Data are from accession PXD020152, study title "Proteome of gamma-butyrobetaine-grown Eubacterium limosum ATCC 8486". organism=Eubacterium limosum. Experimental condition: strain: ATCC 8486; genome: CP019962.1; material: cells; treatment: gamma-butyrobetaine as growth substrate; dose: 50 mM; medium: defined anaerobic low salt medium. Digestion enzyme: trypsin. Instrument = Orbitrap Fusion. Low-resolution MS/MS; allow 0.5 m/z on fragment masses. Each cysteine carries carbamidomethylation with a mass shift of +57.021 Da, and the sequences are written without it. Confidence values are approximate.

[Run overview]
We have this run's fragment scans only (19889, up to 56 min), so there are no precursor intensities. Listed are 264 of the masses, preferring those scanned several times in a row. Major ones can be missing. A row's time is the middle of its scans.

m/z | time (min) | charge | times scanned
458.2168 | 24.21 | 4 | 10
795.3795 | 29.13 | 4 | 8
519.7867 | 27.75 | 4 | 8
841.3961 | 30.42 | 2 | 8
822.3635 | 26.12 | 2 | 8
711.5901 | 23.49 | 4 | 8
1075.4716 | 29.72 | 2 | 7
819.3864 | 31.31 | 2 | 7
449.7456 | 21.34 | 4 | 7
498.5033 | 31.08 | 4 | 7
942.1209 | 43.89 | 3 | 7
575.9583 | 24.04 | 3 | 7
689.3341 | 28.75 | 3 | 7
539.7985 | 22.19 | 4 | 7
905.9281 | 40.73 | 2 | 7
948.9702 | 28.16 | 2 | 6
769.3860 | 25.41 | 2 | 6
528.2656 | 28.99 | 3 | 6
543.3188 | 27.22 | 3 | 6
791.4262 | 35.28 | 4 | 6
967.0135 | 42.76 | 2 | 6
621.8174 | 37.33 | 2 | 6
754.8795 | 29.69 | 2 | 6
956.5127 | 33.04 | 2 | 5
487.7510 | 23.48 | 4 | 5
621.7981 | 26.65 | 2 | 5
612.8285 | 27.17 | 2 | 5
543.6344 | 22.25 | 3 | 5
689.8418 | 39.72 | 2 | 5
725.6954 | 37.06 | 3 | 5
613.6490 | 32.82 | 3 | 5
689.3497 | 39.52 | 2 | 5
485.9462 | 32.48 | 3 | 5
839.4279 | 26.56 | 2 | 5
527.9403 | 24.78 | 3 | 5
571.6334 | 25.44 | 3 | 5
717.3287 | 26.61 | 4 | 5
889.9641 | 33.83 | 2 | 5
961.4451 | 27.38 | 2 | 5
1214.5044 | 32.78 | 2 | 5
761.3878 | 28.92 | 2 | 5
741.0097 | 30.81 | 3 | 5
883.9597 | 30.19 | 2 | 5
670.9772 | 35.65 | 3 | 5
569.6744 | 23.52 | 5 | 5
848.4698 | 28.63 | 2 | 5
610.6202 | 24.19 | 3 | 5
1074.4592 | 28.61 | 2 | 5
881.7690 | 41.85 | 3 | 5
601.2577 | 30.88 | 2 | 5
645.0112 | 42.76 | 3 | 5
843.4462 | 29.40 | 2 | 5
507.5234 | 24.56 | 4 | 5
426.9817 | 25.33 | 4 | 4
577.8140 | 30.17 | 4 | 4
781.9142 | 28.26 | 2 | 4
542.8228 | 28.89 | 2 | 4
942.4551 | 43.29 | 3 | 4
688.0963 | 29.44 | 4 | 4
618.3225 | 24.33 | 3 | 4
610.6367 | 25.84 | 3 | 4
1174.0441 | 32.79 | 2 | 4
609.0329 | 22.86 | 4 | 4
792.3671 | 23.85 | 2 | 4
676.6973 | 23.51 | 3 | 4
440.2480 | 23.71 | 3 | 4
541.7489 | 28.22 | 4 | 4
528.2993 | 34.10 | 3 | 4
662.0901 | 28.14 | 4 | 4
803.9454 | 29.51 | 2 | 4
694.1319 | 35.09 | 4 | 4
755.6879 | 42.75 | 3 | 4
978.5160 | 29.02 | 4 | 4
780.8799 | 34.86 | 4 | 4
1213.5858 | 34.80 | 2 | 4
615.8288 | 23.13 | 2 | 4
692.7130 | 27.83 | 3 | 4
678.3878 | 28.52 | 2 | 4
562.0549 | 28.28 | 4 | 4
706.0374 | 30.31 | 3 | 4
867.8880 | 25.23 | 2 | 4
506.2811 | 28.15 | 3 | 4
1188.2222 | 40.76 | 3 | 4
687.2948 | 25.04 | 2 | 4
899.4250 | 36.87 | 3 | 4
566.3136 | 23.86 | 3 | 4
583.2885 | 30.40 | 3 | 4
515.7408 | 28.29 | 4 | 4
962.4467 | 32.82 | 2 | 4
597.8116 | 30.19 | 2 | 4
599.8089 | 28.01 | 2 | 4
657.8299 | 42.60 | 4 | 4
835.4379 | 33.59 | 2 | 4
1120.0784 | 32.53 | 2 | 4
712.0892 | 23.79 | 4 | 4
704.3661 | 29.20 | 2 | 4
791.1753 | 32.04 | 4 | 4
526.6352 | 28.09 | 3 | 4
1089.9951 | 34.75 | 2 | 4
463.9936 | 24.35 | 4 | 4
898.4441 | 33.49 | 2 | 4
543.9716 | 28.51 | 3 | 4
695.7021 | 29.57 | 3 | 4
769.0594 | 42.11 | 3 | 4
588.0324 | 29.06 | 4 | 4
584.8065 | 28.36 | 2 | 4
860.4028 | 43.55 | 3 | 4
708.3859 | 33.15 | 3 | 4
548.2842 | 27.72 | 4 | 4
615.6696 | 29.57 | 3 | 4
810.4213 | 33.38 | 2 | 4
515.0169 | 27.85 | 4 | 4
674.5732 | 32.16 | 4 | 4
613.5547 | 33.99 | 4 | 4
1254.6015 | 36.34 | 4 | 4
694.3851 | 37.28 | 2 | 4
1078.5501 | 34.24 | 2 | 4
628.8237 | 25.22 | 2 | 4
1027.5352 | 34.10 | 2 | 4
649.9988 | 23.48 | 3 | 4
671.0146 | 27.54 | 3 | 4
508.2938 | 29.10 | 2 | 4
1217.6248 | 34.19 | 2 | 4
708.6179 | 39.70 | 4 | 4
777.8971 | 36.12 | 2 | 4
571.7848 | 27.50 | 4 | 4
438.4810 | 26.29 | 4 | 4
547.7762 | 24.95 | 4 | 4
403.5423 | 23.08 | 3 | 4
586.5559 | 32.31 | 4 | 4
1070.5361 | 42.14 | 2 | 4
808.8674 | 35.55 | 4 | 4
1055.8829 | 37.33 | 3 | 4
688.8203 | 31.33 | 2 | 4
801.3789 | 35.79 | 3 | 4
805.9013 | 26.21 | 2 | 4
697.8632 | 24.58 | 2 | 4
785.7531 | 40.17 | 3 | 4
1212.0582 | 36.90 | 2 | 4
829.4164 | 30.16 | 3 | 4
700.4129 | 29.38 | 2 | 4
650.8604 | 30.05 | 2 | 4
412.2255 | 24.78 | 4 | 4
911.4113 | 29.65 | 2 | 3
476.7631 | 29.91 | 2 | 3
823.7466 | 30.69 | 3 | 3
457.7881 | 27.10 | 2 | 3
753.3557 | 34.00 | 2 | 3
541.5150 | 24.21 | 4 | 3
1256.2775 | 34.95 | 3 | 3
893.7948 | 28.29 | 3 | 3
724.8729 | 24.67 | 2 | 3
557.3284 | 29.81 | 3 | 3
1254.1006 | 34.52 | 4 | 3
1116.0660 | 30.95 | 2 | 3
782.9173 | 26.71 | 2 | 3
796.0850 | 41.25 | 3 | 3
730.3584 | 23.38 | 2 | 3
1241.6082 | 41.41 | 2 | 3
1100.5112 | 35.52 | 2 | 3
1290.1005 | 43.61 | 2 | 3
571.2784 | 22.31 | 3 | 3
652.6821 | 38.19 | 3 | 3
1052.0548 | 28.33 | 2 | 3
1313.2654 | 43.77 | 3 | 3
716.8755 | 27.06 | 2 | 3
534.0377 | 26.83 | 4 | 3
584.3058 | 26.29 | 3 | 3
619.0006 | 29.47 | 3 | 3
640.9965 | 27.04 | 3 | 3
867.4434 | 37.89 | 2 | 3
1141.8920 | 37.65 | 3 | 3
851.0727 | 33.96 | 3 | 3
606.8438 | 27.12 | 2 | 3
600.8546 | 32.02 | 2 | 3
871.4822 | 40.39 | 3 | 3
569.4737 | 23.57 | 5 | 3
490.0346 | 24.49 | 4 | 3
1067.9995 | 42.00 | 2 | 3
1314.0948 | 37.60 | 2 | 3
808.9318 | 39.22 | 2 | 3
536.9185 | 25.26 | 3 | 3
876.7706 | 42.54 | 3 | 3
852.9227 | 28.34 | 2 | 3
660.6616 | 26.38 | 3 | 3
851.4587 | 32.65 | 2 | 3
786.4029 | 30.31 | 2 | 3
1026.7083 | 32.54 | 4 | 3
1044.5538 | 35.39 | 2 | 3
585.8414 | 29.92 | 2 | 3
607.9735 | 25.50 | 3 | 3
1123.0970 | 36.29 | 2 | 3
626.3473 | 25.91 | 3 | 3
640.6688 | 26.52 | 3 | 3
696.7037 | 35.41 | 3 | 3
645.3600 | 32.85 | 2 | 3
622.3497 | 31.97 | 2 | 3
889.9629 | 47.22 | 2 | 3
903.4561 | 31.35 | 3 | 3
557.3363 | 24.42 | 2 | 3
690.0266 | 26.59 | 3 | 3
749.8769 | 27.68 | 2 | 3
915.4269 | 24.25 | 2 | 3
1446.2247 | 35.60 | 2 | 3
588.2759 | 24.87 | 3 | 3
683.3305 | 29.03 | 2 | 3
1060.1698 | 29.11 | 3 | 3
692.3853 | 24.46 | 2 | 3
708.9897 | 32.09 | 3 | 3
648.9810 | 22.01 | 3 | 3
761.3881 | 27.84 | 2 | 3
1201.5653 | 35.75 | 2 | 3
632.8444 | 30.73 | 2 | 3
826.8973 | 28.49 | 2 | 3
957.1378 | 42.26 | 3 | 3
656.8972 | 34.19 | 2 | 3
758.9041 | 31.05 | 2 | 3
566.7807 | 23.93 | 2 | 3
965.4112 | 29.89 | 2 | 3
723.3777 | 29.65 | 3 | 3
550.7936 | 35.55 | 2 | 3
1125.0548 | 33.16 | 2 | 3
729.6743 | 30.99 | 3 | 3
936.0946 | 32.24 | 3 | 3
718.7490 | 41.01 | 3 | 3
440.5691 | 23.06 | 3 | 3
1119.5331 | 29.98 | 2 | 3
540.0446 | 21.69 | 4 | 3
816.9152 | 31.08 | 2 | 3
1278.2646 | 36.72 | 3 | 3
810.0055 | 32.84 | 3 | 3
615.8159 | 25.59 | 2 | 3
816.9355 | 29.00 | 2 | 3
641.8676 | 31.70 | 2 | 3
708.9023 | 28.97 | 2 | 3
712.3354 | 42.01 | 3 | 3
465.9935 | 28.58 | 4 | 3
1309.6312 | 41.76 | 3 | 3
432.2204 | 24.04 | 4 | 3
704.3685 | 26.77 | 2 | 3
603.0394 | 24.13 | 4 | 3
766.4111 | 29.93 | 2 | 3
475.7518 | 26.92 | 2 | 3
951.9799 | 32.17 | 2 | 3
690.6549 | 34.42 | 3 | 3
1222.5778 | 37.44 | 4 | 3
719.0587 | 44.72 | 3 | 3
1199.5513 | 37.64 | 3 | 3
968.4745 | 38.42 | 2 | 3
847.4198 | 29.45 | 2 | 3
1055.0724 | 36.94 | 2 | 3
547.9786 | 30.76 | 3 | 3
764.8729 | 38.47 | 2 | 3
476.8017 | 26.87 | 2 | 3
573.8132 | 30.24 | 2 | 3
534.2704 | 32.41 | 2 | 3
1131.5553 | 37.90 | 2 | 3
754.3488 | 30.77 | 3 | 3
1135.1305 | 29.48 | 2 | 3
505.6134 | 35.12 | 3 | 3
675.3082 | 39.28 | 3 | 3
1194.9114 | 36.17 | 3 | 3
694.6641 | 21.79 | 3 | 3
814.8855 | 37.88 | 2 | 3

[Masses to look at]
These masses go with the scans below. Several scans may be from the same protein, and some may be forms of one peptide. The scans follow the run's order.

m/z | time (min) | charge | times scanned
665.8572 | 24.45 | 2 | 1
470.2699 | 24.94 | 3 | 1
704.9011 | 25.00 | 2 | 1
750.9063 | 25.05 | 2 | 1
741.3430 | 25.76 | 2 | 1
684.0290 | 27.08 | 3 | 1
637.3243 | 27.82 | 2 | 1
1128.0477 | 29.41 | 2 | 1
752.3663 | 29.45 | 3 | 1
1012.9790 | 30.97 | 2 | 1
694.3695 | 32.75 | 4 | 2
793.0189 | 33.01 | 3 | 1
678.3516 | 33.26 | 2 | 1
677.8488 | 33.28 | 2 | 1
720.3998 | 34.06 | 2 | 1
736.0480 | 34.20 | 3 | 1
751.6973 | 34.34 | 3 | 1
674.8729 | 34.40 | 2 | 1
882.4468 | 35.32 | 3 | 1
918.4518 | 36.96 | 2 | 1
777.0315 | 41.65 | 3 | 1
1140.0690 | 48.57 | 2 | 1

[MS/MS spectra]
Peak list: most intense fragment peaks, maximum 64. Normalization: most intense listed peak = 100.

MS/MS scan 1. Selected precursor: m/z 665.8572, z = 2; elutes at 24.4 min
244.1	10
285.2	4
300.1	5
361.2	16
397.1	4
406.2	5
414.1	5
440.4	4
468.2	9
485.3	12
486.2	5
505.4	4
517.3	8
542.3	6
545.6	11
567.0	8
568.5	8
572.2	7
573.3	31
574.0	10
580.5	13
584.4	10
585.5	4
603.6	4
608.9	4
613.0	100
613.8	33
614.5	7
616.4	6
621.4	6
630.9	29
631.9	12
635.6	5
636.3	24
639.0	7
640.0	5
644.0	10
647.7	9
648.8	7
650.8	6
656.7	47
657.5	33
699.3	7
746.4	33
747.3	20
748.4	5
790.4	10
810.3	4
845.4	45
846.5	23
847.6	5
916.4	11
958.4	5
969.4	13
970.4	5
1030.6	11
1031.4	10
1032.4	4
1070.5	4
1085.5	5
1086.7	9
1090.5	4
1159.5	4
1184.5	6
Ranking: unknown

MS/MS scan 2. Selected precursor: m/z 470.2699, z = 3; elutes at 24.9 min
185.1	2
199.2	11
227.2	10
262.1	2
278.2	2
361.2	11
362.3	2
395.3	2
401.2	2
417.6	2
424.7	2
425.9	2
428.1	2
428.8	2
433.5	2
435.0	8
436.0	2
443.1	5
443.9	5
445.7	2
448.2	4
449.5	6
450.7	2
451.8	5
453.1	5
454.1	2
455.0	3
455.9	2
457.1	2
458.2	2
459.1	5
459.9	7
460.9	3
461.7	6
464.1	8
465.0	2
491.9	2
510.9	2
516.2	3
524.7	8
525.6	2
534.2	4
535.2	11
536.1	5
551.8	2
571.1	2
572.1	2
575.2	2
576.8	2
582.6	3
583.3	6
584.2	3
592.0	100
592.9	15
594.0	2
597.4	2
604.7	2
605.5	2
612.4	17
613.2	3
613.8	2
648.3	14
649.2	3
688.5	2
Ranking:
1. LLLSHQNEIVSR 99%
Annotation: 592.0 = y10++; 648.3 = y11++; 535.2 = y9++; 361.2 = y3; 199.2 = a2; 227.2 = b2; 524.7 = b9++; 262.1 = y2; 362.3 = y3 M+1

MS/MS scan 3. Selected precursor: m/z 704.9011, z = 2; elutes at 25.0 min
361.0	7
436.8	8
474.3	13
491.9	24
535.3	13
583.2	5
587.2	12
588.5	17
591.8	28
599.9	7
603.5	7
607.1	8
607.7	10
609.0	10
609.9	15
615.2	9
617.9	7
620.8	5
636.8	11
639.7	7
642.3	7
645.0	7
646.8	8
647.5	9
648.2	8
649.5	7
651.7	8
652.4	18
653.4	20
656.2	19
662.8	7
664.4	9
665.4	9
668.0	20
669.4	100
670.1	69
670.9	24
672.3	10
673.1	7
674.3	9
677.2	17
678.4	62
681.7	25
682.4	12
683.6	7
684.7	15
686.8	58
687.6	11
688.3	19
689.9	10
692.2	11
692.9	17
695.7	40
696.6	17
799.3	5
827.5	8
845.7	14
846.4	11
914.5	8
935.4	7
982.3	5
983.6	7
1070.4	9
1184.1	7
Ranking:
1. LLLSHQNEIVSR 99%
Annotation: 695.7 = prec-H2O++; 491.9 = y8++; 845.7 = y7; 474.3 = y4; 827.5 = y7-H2O; 603.5 = y5

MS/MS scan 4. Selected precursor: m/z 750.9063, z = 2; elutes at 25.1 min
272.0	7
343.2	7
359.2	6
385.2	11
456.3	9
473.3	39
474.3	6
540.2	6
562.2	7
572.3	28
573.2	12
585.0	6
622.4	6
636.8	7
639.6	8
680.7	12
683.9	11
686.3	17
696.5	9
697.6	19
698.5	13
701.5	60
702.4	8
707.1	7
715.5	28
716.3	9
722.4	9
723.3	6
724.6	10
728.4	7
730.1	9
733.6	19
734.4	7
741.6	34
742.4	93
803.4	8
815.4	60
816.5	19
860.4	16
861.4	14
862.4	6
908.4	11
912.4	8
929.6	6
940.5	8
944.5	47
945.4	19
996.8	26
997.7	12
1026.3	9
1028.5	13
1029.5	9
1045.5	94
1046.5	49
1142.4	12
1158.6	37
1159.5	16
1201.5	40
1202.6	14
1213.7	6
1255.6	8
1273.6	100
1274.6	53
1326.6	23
Ranking:
1. VKDLTENEVNALR 99%
Annotation: 1273.6 = y11; 1045.5 = y9; 701.5 = y12++ or y6; 815.4 = y7; 1274.6 = y11 M+1; 1046.5 = y9 M+1; 944.5 = y8; 473.3 = y4; 1158.6 = y10; 741.6 = prec-H2O++; 572.3 = y5; 1326.6 = b12; 945.4 = y8 M+1; 816.5 = y7 M+1; 686.3 = b6; 1159.5 = y10 M+1; 1028.5 = b9; 573.2 = y5 M+1; 1142.4 = b10; 456.3 = b4; 1029.5 = b9 M+1; 1255.6 = y11-H2O; 912.4 = b8-NH3; 343.2 = b3; 474.3 = y4 M+1; 929.6 = b8; 1213.7 = b11; 540.2 = b5-NH3; 359.2 = y3

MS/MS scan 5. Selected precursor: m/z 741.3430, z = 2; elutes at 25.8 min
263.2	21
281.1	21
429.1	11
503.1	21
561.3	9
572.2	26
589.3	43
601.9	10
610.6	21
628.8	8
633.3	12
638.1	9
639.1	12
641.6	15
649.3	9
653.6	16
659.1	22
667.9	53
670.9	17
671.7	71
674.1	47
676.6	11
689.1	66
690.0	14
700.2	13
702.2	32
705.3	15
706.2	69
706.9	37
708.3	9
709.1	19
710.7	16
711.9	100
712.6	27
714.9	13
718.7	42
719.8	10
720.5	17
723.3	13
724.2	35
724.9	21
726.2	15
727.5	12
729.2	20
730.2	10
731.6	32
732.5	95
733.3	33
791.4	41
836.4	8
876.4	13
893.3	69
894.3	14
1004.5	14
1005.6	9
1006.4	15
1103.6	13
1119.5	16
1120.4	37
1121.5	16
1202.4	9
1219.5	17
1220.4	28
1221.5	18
Ranking:
1. YVVNLGKDDDTNE 99%
Annotation: 732.5 = prec-H2O++; 893.3 = y8; 667.9 = b12++; 589.3 = b5; 1120.4 = y10; 1220.4 = b11; 572.2 = b5-NH3; 263.2 = b2; 1221.5 = b11 M+1; 1219.5 = y11; 1121.5 = y10 M+1; 1119.5 = b10; 1006.4 = y9; 1004.5 = b9; 894.3 = y8 M+1; 1202.4 = b11-H2O or y11-NH3; 561.3 = a5; 1005.6 = b9 M+1; 708.3 = y6; 836.4 = y7

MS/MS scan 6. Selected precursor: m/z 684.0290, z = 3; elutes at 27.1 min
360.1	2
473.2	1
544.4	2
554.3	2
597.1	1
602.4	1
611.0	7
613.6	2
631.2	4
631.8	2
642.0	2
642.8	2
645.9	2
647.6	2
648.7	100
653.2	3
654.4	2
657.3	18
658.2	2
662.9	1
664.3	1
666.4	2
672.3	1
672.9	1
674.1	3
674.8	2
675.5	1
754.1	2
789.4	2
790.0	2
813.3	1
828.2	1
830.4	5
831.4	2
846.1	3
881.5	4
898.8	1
Ranking:
1. VHLTTTDPAGNISAQAIANR 99%
Annotation: 611.0 = b12++; 830.4 = y8; 881.5 = b18++; 846.1 = b17++; 653.2 = b6; 360.1 = y3; 544.4 = y5; 831.4 = y8 M+1

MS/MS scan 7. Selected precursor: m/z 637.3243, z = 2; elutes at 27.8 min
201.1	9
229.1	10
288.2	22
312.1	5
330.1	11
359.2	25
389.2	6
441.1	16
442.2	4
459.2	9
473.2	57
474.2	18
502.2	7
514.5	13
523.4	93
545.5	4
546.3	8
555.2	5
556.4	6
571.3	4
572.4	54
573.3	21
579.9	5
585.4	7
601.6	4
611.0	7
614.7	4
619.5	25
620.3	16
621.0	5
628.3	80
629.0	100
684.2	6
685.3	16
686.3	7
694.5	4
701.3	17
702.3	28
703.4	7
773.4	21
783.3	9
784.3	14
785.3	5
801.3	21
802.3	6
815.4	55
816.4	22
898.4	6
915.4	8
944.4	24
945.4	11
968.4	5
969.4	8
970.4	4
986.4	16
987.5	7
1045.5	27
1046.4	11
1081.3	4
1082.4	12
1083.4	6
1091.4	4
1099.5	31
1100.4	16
Against scan 4, the neutral mass is about 227.16 Da lighter. Shared peaks include scan 4's y3, y4, y5, y7, y8 and y9. Shifted by that mass: that scan's b4 to 229.1 (b2 here), b6 to 459.2 (b4 here), b8 to 702.3 (b6 here), b9 to 801.3 (b7 here), b10 to 915.4 (b8 here).
Ranking:
1. DLTENEVNALR 99%
Annotation: 523.4 = y9++; 628.3 = prec-H2O++; 473.2 = y4; 815.4 = y7; 572.4 = y5; 1099.5 = b10; 702.3 = b6; 1045.5 = y9; 359.2 = y3; 944.4 = y8; 816.4 = y7 M+1; 288.2 = y2; 801.3 = b7; 573.3 = b5; 474.2 = y4 M+1; 701.3 = y6; 685.3 = b6-NH3; 1100.4 = b10 M+1; 441.1 = b4-H2O; 986.4 = b9; 784.3 = b7-NH3; 1082.4 = b10-NH3; 1046.4 = y9 M+1; 945.4 = y8 M+1; 330.1 = b3; 229.1 = b2; 201.1 = a2; 783.3 = b7-H2O; 459.2 = b4; 915.4 = b8; 969.4 = b9-NH3; 987.5 = b9 M+1; 686.3 = b6-NH3 M+1; 703.4 = b6 M+1; 802.3 = b7 M+1; 1083.4 = b10-NH3 M+1; 898.4 = b8-NH3; 312.1 = b3-H2O; 579.9 = y10++; 785.3 = b7-NH3 M+1; 968.4 = b9-H2O; 970.4 = b9-NH3 M+1

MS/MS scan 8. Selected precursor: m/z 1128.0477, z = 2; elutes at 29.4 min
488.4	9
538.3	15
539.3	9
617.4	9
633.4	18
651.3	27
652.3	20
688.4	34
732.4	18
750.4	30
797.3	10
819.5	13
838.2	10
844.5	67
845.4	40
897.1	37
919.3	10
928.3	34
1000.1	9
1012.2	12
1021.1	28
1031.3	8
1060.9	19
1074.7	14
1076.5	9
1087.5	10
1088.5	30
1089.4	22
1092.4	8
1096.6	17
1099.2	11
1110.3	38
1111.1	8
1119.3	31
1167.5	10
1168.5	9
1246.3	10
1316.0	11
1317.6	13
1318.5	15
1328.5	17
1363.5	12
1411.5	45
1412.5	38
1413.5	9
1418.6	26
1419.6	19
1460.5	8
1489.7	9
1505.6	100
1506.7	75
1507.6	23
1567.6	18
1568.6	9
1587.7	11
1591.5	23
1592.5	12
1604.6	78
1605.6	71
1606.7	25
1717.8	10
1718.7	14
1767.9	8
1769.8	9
Ranking:
1. TIADHIVSTNDEDGVAEAIER 99%
Annotation: 1505.6 = y14; 1604.6 = y15; 1506.7 = y14 M+1; 1605.6 = y15 M+1; 844.5 = y8; 1411.5 = b13; 845.4 = y8 M+1; 1412.5 = b13 M+1; 928.3 = y17++; 688.4 = y6; 1119.3 = prec-H2O++; 1088.5 = y10; 750.4 = b7; 1021.1 = y19++; 651.3 = b6; 1418.6 = y13; 1089.4 = y10 M+1; 1419.6 = y13 M+1; 1567.6 = b15; 633.4 = b6-H2O; 732.4 = b7-H2O; 538.3 = b5; 1317.6 = y12; 819.5 = b8-H2O; 1587.7 = y15-NH3; 1717.8 = y16; 1167.5 = b11; 1568.6 = b15 M+1; 488.4 = y4; 617.4 = y5; 1767.9 = b17

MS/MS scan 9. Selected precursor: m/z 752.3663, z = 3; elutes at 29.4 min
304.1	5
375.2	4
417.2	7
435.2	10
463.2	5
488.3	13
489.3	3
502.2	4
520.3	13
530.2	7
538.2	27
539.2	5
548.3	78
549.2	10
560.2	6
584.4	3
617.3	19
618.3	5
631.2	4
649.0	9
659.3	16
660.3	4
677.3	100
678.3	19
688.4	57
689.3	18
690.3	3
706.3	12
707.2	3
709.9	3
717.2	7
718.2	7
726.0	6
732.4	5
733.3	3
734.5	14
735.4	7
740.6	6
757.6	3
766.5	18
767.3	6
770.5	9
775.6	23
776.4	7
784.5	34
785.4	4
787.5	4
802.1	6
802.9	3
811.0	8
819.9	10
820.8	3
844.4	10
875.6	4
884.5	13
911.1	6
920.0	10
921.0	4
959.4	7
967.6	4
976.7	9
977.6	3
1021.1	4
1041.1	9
Same neutral mass as scan 8, at another charge and at about the same time. Recurring here: scan 8's b5, y4, y5, y6, y8 and y19++.
Ranking:
1. TIADHIVSTNDEDGVAEAIER 99%
Annotation: 688.4 = y6; 784.5 = b15++; 538.2 = b5; 775.6 = b15-H2O++; 617.3 = y5; 689.3 = y6 M+1; 659.3 = y12++; 884.5 = b17++; 520.3 = b5-H2O; 488.3 = y4; 706.3 = b13++; 844.4 = y8; 819.9 = b16++; 920.0 = b18++; 1041.1 = b20++; 976.7 = b19++ or y18-H2O++; 649.0 = b12++; 770.5 = y7-NH3; 417.2 = y3; 959.4 = y9; 732.4 = b7-H2O; 539.2 = b5 M+1; 304.1 = y2; 618.3 = y5 M+1; 787.5 = y7; 1021.1 = y19++; 584.4 = b11++; 489.3 = y4 M+1; 709.9 = y13++; 733.3 = b7-H2O M+1

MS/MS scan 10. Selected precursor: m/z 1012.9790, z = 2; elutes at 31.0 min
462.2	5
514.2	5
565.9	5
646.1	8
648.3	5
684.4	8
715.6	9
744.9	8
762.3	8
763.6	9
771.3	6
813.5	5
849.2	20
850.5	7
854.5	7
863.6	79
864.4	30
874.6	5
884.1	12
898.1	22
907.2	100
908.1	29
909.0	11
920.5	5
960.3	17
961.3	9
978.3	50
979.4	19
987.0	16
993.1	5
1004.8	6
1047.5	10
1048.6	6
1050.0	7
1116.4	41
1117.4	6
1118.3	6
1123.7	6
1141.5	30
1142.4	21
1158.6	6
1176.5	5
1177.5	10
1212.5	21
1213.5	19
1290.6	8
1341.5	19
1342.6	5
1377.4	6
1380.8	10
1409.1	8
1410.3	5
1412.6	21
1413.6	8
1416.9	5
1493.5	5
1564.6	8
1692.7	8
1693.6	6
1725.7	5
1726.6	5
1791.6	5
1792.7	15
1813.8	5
Ranking:
1. VISPTDAEAYESNWEVSK 99%
Annotation: 907.2 = y16++; 863.6 = y15++; 978.3 = y8; 1141.5 = y9; 1412.6 = y12; 1212.5 = y10; 1142.4 = y9 M+1; 849.2 = y7; 979.4 = y8 M+1; 1213.5 = y10 M+1; 1341.5 = y11; 960.3 = y8-H2O; 1047.5 = b10; 961.3 = y8-H2O M+1; 1413.6 = y12 M+1; 684.4 = b7; 1692.7 = b15; 762.3 = y6; 1048.6 = b10 M+1; 1693.6 = b15 M+1; 1377.4 = b13; 1158.6 = b11-H2O; 1176.5 = b11; 1791.6 = b16; 1725.7 = y15; 1342.6 = y11 M+1; 648.3 = y5; 813.5 = b8; 1726.6 = y15 M+1; 462.2 = y4

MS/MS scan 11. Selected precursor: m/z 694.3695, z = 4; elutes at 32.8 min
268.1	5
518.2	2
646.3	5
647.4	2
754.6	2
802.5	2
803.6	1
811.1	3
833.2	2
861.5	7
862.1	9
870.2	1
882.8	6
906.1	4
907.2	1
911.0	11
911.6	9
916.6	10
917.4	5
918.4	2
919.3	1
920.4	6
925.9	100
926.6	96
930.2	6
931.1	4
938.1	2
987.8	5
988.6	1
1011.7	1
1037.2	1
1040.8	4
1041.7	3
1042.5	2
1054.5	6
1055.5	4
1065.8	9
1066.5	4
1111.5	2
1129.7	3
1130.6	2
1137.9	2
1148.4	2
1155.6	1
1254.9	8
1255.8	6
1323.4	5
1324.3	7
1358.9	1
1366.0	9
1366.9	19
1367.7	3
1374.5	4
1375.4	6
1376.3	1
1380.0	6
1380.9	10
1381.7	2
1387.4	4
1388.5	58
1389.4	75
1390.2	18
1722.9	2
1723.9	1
Ranking: none found

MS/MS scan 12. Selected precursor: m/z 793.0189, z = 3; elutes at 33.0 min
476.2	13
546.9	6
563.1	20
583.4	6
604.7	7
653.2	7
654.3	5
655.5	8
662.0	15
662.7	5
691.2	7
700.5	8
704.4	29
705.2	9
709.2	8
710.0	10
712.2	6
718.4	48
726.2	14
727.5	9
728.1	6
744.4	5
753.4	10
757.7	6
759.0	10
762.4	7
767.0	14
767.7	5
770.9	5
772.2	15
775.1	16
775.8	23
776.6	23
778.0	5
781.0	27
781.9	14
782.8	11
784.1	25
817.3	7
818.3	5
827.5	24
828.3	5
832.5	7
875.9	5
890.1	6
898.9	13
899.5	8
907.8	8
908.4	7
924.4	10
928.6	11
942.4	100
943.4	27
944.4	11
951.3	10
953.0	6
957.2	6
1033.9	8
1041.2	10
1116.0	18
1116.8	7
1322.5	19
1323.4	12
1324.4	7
Ranking: unassigned

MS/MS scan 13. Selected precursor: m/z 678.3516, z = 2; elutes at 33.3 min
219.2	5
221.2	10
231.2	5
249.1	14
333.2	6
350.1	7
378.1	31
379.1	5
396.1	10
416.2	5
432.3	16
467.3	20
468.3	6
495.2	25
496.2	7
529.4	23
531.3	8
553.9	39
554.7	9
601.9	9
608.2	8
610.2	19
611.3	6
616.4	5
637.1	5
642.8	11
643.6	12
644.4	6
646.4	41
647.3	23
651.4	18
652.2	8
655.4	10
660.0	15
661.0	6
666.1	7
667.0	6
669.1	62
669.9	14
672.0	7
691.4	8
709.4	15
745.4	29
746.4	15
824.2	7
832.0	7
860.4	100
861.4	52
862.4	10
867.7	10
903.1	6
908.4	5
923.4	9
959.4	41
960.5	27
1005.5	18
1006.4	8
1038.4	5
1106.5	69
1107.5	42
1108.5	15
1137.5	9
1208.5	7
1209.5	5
Ranking:
1. FTFVDVDVDVAK at M+1 99%
Annotation: 860.4 = y8; 1106.5 = y10; 669.1 = prec-H2O++; 861.4 = y8 M+1; 1107.5 = y10 M+1; 959.4 = y9; 646.4 = y6; 553.9 = y10++; 378.1 = b3-H2O; 745.4 = y7; 960.5 = y9 M+1; 495.2 = b4; 467.3 = a4; 610.2 = b5; 432.3 = y4; 709.4 = b6; 746.4 = y7 M+1; 249.1 = b2; 396.1 = b3; 221.2 = a2; 923.4 = b8; 1137.5 = b10; 531.3 = y5; 691.4 = b6-H2O; 1208.5 = b11; 824.2 = b7; 496.2 = b4 M+1; 611.3 = b5 M+1; 379.1 = b3-H2O M+1; 1038.4 = b9; 1209.5 = b11 M+1; 231.2 = b2-H2O

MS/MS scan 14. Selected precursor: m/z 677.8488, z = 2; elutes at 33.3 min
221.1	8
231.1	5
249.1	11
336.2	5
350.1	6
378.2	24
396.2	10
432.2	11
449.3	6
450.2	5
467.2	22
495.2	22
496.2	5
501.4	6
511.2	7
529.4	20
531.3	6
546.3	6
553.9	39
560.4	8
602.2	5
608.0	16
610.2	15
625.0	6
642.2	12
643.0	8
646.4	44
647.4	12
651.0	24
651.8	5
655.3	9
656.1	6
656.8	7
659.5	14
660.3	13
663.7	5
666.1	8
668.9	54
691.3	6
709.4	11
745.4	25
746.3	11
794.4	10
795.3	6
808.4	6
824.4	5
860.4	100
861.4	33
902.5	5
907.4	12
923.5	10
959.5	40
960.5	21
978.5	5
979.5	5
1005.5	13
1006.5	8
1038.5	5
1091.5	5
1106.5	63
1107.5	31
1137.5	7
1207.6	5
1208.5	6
Ranking:
1. FTFVDVDVDVAK 99%
Annotation: 860.4 = y8; 1106.5 = y10; 668.9 = prec-H2O++; 646.4 = y6; 959.5 = y9; 553.9 = y10++; 861.4 = y8 M+1; 1107.5 = y10 M+1; 745.4 = y7; 378.2 = b3-H2O; 495.2 = b4; 467.2 = a4; 960.5 = y9 M+1; 610.2 = b5; 647.4 = y6 M+1; 432.2 = y4; 746.3 = y7 M+1; 249.1 = b2; 709.4 = b6; 923.5 = b8; 396.2 = b3; 221.1 = a2; 1137.5 = b10; 691.3 = b6-H2O; 531.3 = y5; 1208.5 = b11; 1038.5 = b9; 231.1 = b2-H2O; 1207.6 = y11; 824.4 = b7; 496.2 = b4 M+1

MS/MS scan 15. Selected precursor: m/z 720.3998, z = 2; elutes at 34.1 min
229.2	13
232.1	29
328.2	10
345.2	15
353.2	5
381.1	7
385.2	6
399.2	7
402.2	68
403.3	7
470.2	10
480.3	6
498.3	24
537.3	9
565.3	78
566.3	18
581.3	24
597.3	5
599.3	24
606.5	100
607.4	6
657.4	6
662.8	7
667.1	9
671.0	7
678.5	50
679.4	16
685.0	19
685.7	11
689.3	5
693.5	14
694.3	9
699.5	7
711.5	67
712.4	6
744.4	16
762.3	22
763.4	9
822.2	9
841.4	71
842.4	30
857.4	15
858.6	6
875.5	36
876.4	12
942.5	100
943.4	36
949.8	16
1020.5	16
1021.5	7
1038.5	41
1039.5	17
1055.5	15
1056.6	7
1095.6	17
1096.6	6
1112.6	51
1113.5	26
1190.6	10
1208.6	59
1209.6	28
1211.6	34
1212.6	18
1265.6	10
Ranking:
1. VEVGLTYIYGIGR 99%
Annotation: 606.5 = y11++; 942.5 = y8; 565.3 = y5; 841.4 = y7; 402.2 = y4; 711.5 = prec-H2O++; 1208.6 = b11; 1112.6 = y10; 678.5 = y6; 1038.5 = b9; 875.5 = b8; 943.4 = y8 M+1; 1211.6 = y11; 842.4 = y7 M+1; 232.1 = y2; 1209.6 = b11 M+1; 1113.5 = y10 M+1; 599.3 = b6; 581.3 = b6-H2O; 498.3 = b5; 762.3 = b7; 566.3 = y5 M+1; 1212.6 = y11 M+1; 1039.5 = b9 M+1; 1095.6 = b10; 744.4 = b7-H2O; 679.4 = y6 M+1; 1020.5 = b9-H2O; 857.4 = b8-H2O; 345.2 = y3; 1055.5 = y9; 229.2 = b2; 876.4 = b8 M+1; 1190.6 = b11-H2O; 328.2 = b3; 470.2 = a5; 1265.6 = b12; 763.4 = b7 M+1; 671.0 = y12++; 403.3 = y4 M+1; 1056.6 = y9 M+1; 858.6 = b8-H2O M+1; 480.3 = b5-H2O; 1096.6 = b10 M+1; 597.3 = y11-H2O++

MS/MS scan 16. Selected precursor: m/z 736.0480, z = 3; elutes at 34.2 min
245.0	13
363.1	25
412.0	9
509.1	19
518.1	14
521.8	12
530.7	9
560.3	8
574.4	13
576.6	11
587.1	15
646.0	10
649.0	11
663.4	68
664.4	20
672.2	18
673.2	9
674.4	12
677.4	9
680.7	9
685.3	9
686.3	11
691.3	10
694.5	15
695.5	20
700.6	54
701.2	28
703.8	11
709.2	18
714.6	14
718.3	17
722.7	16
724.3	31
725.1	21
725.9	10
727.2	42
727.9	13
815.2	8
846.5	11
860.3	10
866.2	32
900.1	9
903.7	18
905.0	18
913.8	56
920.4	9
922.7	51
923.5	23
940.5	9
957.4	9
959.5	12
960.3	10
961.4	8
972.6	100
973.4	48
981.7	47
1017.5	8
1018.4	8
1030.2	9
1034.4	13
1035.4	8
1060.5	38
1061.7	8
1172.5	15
Ranking:
1. MIVTDLDGTLLNTQNTISEK 90%
Annotation: 913.8 = b17-H2O++; 922.7 = b17++; 981.7 = y18++; 866.2 = b16++; 363.1 = y3; 1172.5 = b11; 587.1 = b11++; 694.5 = b13++; 518.1 = y9++; 574.4 = y10++; 1034.4 = y9; 245.0 = b2; 674.4 = y6-NH3; 691.3 = y6; 530.7 = b10++; 920.4 = y8; 1017.5 = y9-NH3; 1035.4 = y9 M+1

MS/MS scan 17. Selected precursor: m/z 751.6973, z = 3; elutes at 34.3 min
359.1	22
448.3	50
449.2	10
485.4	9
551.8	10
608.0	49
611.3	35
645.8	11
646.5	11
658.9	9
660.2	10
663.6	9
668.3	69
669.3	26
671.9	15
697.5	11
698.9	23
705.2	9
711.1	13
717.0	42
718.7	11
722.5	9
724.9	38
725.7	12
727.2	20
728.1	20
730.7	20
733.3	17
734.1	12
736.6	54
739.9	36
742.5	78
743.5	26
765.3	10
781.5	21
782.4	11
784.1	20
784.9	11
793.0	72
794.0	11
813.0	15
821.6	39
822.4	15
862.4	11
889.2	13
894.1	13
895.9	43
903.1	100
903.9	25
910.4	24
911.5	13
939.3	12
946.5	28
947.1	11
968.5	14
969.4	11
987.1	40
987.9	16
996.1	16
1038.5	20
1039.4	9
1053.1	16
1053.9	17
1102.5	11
Ranking:
1. HYVDEITENLQELGYSVDK at M+1 99%
Annotation: 903.1 = b15++; 793.0 = b13++; 668.3 = y6; 736.6 = b12++; 448.3 = y4; 608.0 = b10++; 987.1 = b17-H2O++; 821.6 = b14++; 611.3 = y5; 946.5 = b16++; 669.3 = y6 M+1; 910.4 = y8; 781.5 = y7; 1038.5 = y9; 1053.9 = b18++; 996.1 = b17++; 671.9 = b11++; 911.5 = y8 M+1; 782.4 = y7 M+1; 449.2 = y4 M+1; 1039.4 = y9 M+1

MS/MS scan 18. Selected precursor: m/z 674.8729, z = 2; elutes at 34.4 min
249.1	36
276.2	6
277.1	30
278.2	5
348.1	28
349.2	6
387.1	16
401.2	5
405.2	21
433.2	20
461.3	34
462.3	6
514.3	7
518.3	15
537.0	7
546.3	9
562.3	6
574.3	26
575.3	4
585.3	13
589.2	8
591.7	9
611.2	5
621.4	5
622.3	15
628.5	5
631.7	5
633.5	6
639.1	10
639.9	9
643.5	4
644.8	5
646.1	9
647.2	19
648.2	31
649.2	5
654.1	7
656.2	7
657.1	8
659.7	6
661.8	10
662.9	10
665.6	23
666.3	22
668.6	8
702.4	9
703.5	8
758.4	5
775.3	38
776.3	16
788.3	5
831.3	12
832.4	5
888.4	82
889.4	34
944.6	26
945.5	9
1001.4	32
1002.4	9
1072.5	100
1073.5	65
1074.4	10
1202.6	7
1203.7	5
Ranking:
1. YIAIIQELEEK 99%
Annotation: 1072.5 = y9; 888.4 = y7; 775.3 = y6; 249.1 = a2; 889.4 = y7 M+1; 461.3 = b4; 1001.4 = y8; 277.1 = b2; 348.1 = b3; 944.6 = b8; 574.3 = b5; 665.6 = prec-H2O++; 405.2 = y3; 433.2 = a4; 647.2 = y5; 776.3 = y6 M+1; 387.1 = y3-H2O; 518.3 = y4; 831.3 = b7; 546.3 = a5; 945.5 = b8 M+1; 702.4 = b6; 1002.4 = y8 M+1; 1202.6 = b10; 462.3 = b4 M+1; 276.2 = y2; 758.4 = y6-NH3; 832.4 = b7 M+1; 1203.7 = b10 M+1; 575.3 = b5 M+1

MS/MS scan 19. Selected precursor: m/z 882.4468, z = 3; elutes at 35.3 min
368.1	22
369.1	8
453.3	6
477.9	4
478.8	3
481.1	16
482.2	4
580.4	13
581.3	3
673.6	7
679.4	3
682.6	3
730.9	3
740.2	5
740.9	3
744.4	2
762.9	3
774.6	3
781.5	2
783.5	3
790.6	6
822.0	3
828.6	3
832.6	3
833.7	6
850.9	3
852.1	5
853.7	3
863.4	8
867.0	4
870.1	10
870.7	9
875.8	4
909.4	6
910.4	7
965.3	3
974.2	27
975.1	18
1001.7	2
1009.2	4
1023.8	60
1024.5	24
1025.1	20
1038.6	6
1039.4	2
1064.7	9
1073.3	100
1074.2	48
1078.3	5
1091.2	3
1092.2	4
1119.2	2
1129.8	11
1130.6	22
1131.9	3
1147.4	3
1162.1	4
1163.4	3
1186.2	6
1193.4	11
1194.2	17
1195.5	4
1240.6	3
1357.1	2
Ranking:
1. EQQIVVEDIEDYLDKNHLEVSK at M+2 99%
Annotation: 1073.3 = y18++; 1023.8 = y17++; 974.2 = y16++; 368.1 = b3-H2O; 481.1 = b4-H2O; 580.4 = b5-H2O; 1129.8 = y19++; 1193.4 = y20++; 673.6 = y11++; 852.1 = y14++; 679.4 = b6-H2O; 730.9 = y12++

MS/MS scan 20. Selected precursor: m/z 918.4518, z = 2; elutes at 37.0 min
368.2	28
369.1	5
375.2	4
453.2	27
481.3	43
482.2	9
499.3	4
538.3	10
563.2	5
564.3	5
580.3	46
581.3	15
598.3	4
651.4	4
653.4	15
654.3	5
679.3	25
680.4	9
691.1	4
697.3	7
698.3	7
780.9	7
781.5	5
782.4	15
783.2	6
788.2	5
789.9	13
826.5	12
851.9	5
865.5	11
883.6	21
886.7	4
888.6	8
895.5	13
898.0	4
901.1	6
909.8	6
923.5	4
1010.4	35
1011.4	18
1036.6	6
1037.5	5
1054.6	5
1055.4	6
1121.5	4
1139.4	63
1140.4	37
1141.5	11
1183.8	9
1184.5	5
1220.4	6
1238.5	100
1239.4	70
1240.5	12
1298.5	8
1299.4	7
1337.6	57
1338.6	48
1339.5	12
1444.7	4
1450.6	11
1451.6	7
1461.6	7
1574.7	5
Ranking:
1. EQQIVVEDIEDYLDK 99%
Annotation: 1238.5 = y10; 1239.4 = y10 M+1; 1139.4 = y9; 1337.6 = y11; 1338.6 = y11 M+1; 580.3 = b5-H2O; 481.3 = b4-H2O; 1140.4 = y9 M+1; 1010.4 = y8; 368.2 = b3-H2O; 679.3 = b6-H2O; 1011.4 = y8 M+1; 782.4 = y6; 653.4 = y5; 895.5 = y7; 789.9 = y13++; 826.5 = b7; 1450.6 = y12; 538.3 = y4; 1298.5 = b11; 1299.4 = b11 M+1; 697.3 = b6; 1461.6 = b12; 1451.6 = y12 M+1; 783.2 = y6 M+1; 1036.6 = b9-H2O; 1574.7 = b13; 654.3 = y5 M+1; 1054.6 = b9; 598.3 = b5; 1444.7 = b12-NH3; 499.3 = b4; 1121.5 = y9-H2O; 923.5 = b8-H2O; 375.2 = y3

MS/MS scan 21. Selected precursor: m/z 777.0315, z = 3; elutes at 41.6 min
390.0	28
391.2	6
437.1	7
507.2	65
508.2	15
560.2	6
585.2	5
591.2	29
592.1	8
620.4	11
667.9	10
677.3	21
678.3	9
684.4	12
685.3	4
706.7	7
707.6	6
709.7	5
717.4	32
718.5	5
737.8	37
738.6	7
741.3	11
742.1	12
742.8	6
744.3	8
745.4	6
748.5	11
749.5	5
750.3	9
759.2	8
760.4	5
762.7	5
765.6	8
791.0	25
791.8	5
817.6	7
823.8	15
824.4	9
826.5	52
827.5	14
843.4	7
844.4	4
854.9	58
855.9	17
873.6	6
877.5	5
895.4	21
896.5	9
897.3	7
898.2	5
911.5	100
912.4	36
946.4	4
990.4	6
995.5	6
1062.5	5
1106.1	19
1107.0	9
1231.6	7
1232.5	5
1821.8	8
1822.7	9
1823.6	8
Ranking:
1. IYNAEPEEMQEVFAGIPYEV at M+1 90%
Annotation: 911.5 = b16++; 507.2 = y4; 854.9 = b15++; 826.5 = b14++; 717.4 = b12++; 591.2 = b5; 791.0 = b13++; 677.3 = y6; 895.4 = y8; 1106.1 = b19++; 508.2 = y4 M+1; 748.5 = y7; 620.4 = y5; 667.9 = b11++; 896.5 = y8 M+1; 1822.7 = b16 M+1; 678.3 = y6 M+1; 1821.8 = b16; 592.1 = b5 M+1; 749.5 = y7 M+1; 877.5 = y8-H2O; 946.4 = b8

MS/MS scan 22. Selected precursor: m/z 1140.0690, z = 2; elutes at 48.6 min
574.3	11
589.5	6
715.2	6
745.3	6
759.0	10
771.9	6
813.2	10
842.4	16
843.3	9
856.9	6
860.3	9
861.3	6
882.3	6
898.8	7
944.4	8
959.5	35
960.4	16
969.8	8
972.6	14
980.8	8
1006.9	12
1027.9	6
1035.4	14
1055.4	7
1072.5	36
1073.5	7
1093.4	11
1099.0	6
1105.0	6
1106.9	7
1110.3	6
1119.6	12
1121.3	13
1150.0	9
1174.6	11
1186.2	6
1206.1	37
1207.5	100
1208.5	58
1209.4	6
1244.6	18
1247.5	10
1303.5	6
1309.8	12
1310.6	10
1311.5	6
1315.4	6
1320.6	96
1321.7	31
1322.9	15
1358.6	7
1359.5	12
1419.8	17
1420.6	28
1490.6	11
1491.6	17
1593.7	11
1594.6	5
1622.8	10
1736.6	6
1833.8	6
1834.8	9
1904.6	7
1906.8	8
Ranking: no confident match

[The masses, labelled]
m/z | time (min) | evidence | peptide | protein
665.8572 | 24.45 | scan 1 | not assigned | -
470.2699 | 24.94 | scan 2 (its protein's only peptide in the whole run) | LLLSHQNEIVSR | Stage 0 sporulation protein A homolog (A0AAC9QU65) (rests on one peptide)
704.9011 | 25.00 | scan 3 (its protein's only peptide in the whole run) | LLLSHQNEIVSR | Stage 0 sporulation protein A homolog (A0AAC9QU65) (rests on one peptide)
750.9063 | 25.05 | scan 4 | VKDLTENEVNALR | rpsM
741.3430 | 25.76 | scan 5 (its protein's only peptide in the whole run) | YVVNLGKDDDTNE | Transcriptional regulator (A0AAC9QWH3) (rests on one peptide)
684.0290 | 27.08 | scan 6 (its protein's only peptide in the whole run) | VHLTTTDPAGNISAQAIANR | arsA (rests on one peptide)
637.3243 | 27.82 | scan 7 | DLTENEVNALR | rpsM
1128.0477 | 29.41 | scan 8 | TIADHIVSTNDEDGVAEAIER | Uncharacterized protein (A0AAC9W2U8)
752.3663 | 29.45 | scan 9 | TIADHIVSTNDEDGVAEAIER | Uncharacterized protein (A0AAC9W2U8)
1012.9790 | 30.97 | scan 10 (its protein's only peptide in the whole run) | VISPTDAEAYESNWEVSK | Trifunctional nucleotide phosphoesterase protein YfkN (A0AAC9QTY0) (rests on one peptide)
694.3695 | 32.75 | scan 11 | not assigned | -
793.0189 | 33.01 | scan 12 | not assigned | -
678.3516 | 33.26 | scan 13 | FTFVDVDVDVAK at M+1 | RNA helicase (A0AAC9QTJ7)
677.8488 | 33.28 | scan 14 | FTFVDVDVDVAK | RNA helicase (A0AAC9QTJ7)
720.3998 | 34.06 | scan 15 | VEVGLTYIYGIGR | rpsM
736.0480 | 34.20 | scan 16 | MIVTDLDGTLLNTQNTISEK | Uncharacterized protein (A0AAC9W2U8)
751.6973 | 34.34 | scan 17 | HYVDEITENLQELGYSVDK at M+1 | RNA helicase (A0AAC9QTJ7)
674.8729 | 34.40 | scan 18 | YIAIIQELEEK | RNA helicase (A0AAC9QTJ7)
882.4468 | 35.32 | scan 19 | EQQIVVEDIEDYLDKNHLEVSK at M+2 | Uncharacterized protein (A0AAC9W2U8)
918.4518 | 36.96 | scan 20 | EQQIVVEDIEDYLDK | Uncharacterized protein (A0AAC9W2U8)
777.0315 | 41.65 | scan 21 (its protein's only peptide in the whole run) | IYNAEPEEMQEVFAGIPYEV at M+1 | Uncharacterized protein (A0A0U3FE28) (rests on one peptide)
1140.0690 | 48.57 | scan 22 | not assigned | -

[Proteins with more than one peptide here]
- Scans 4, 7 and 15: 3 peptides of Small ribosomal subunit protein uS13 (rpsM, A0A0U3EDD8). These scans cover residues 15-27 and 45-57 of its 122 residues.
- Scans 8, 9, 16, 19 and 20: 4 peptides of Uncharacterized protein (B2M23_07360, A0AAC9W2U8). These scans cover residues 5-24, 138-159 and 251-271 of its 274 residues.
- Scans 13, 14, 17 and 18: 3 peptides of RNA helicase (B2M23_07370, A0AAC9QTJ7). These scans cover residues 251-269, 398-408 and 511-522 of its 547 residues.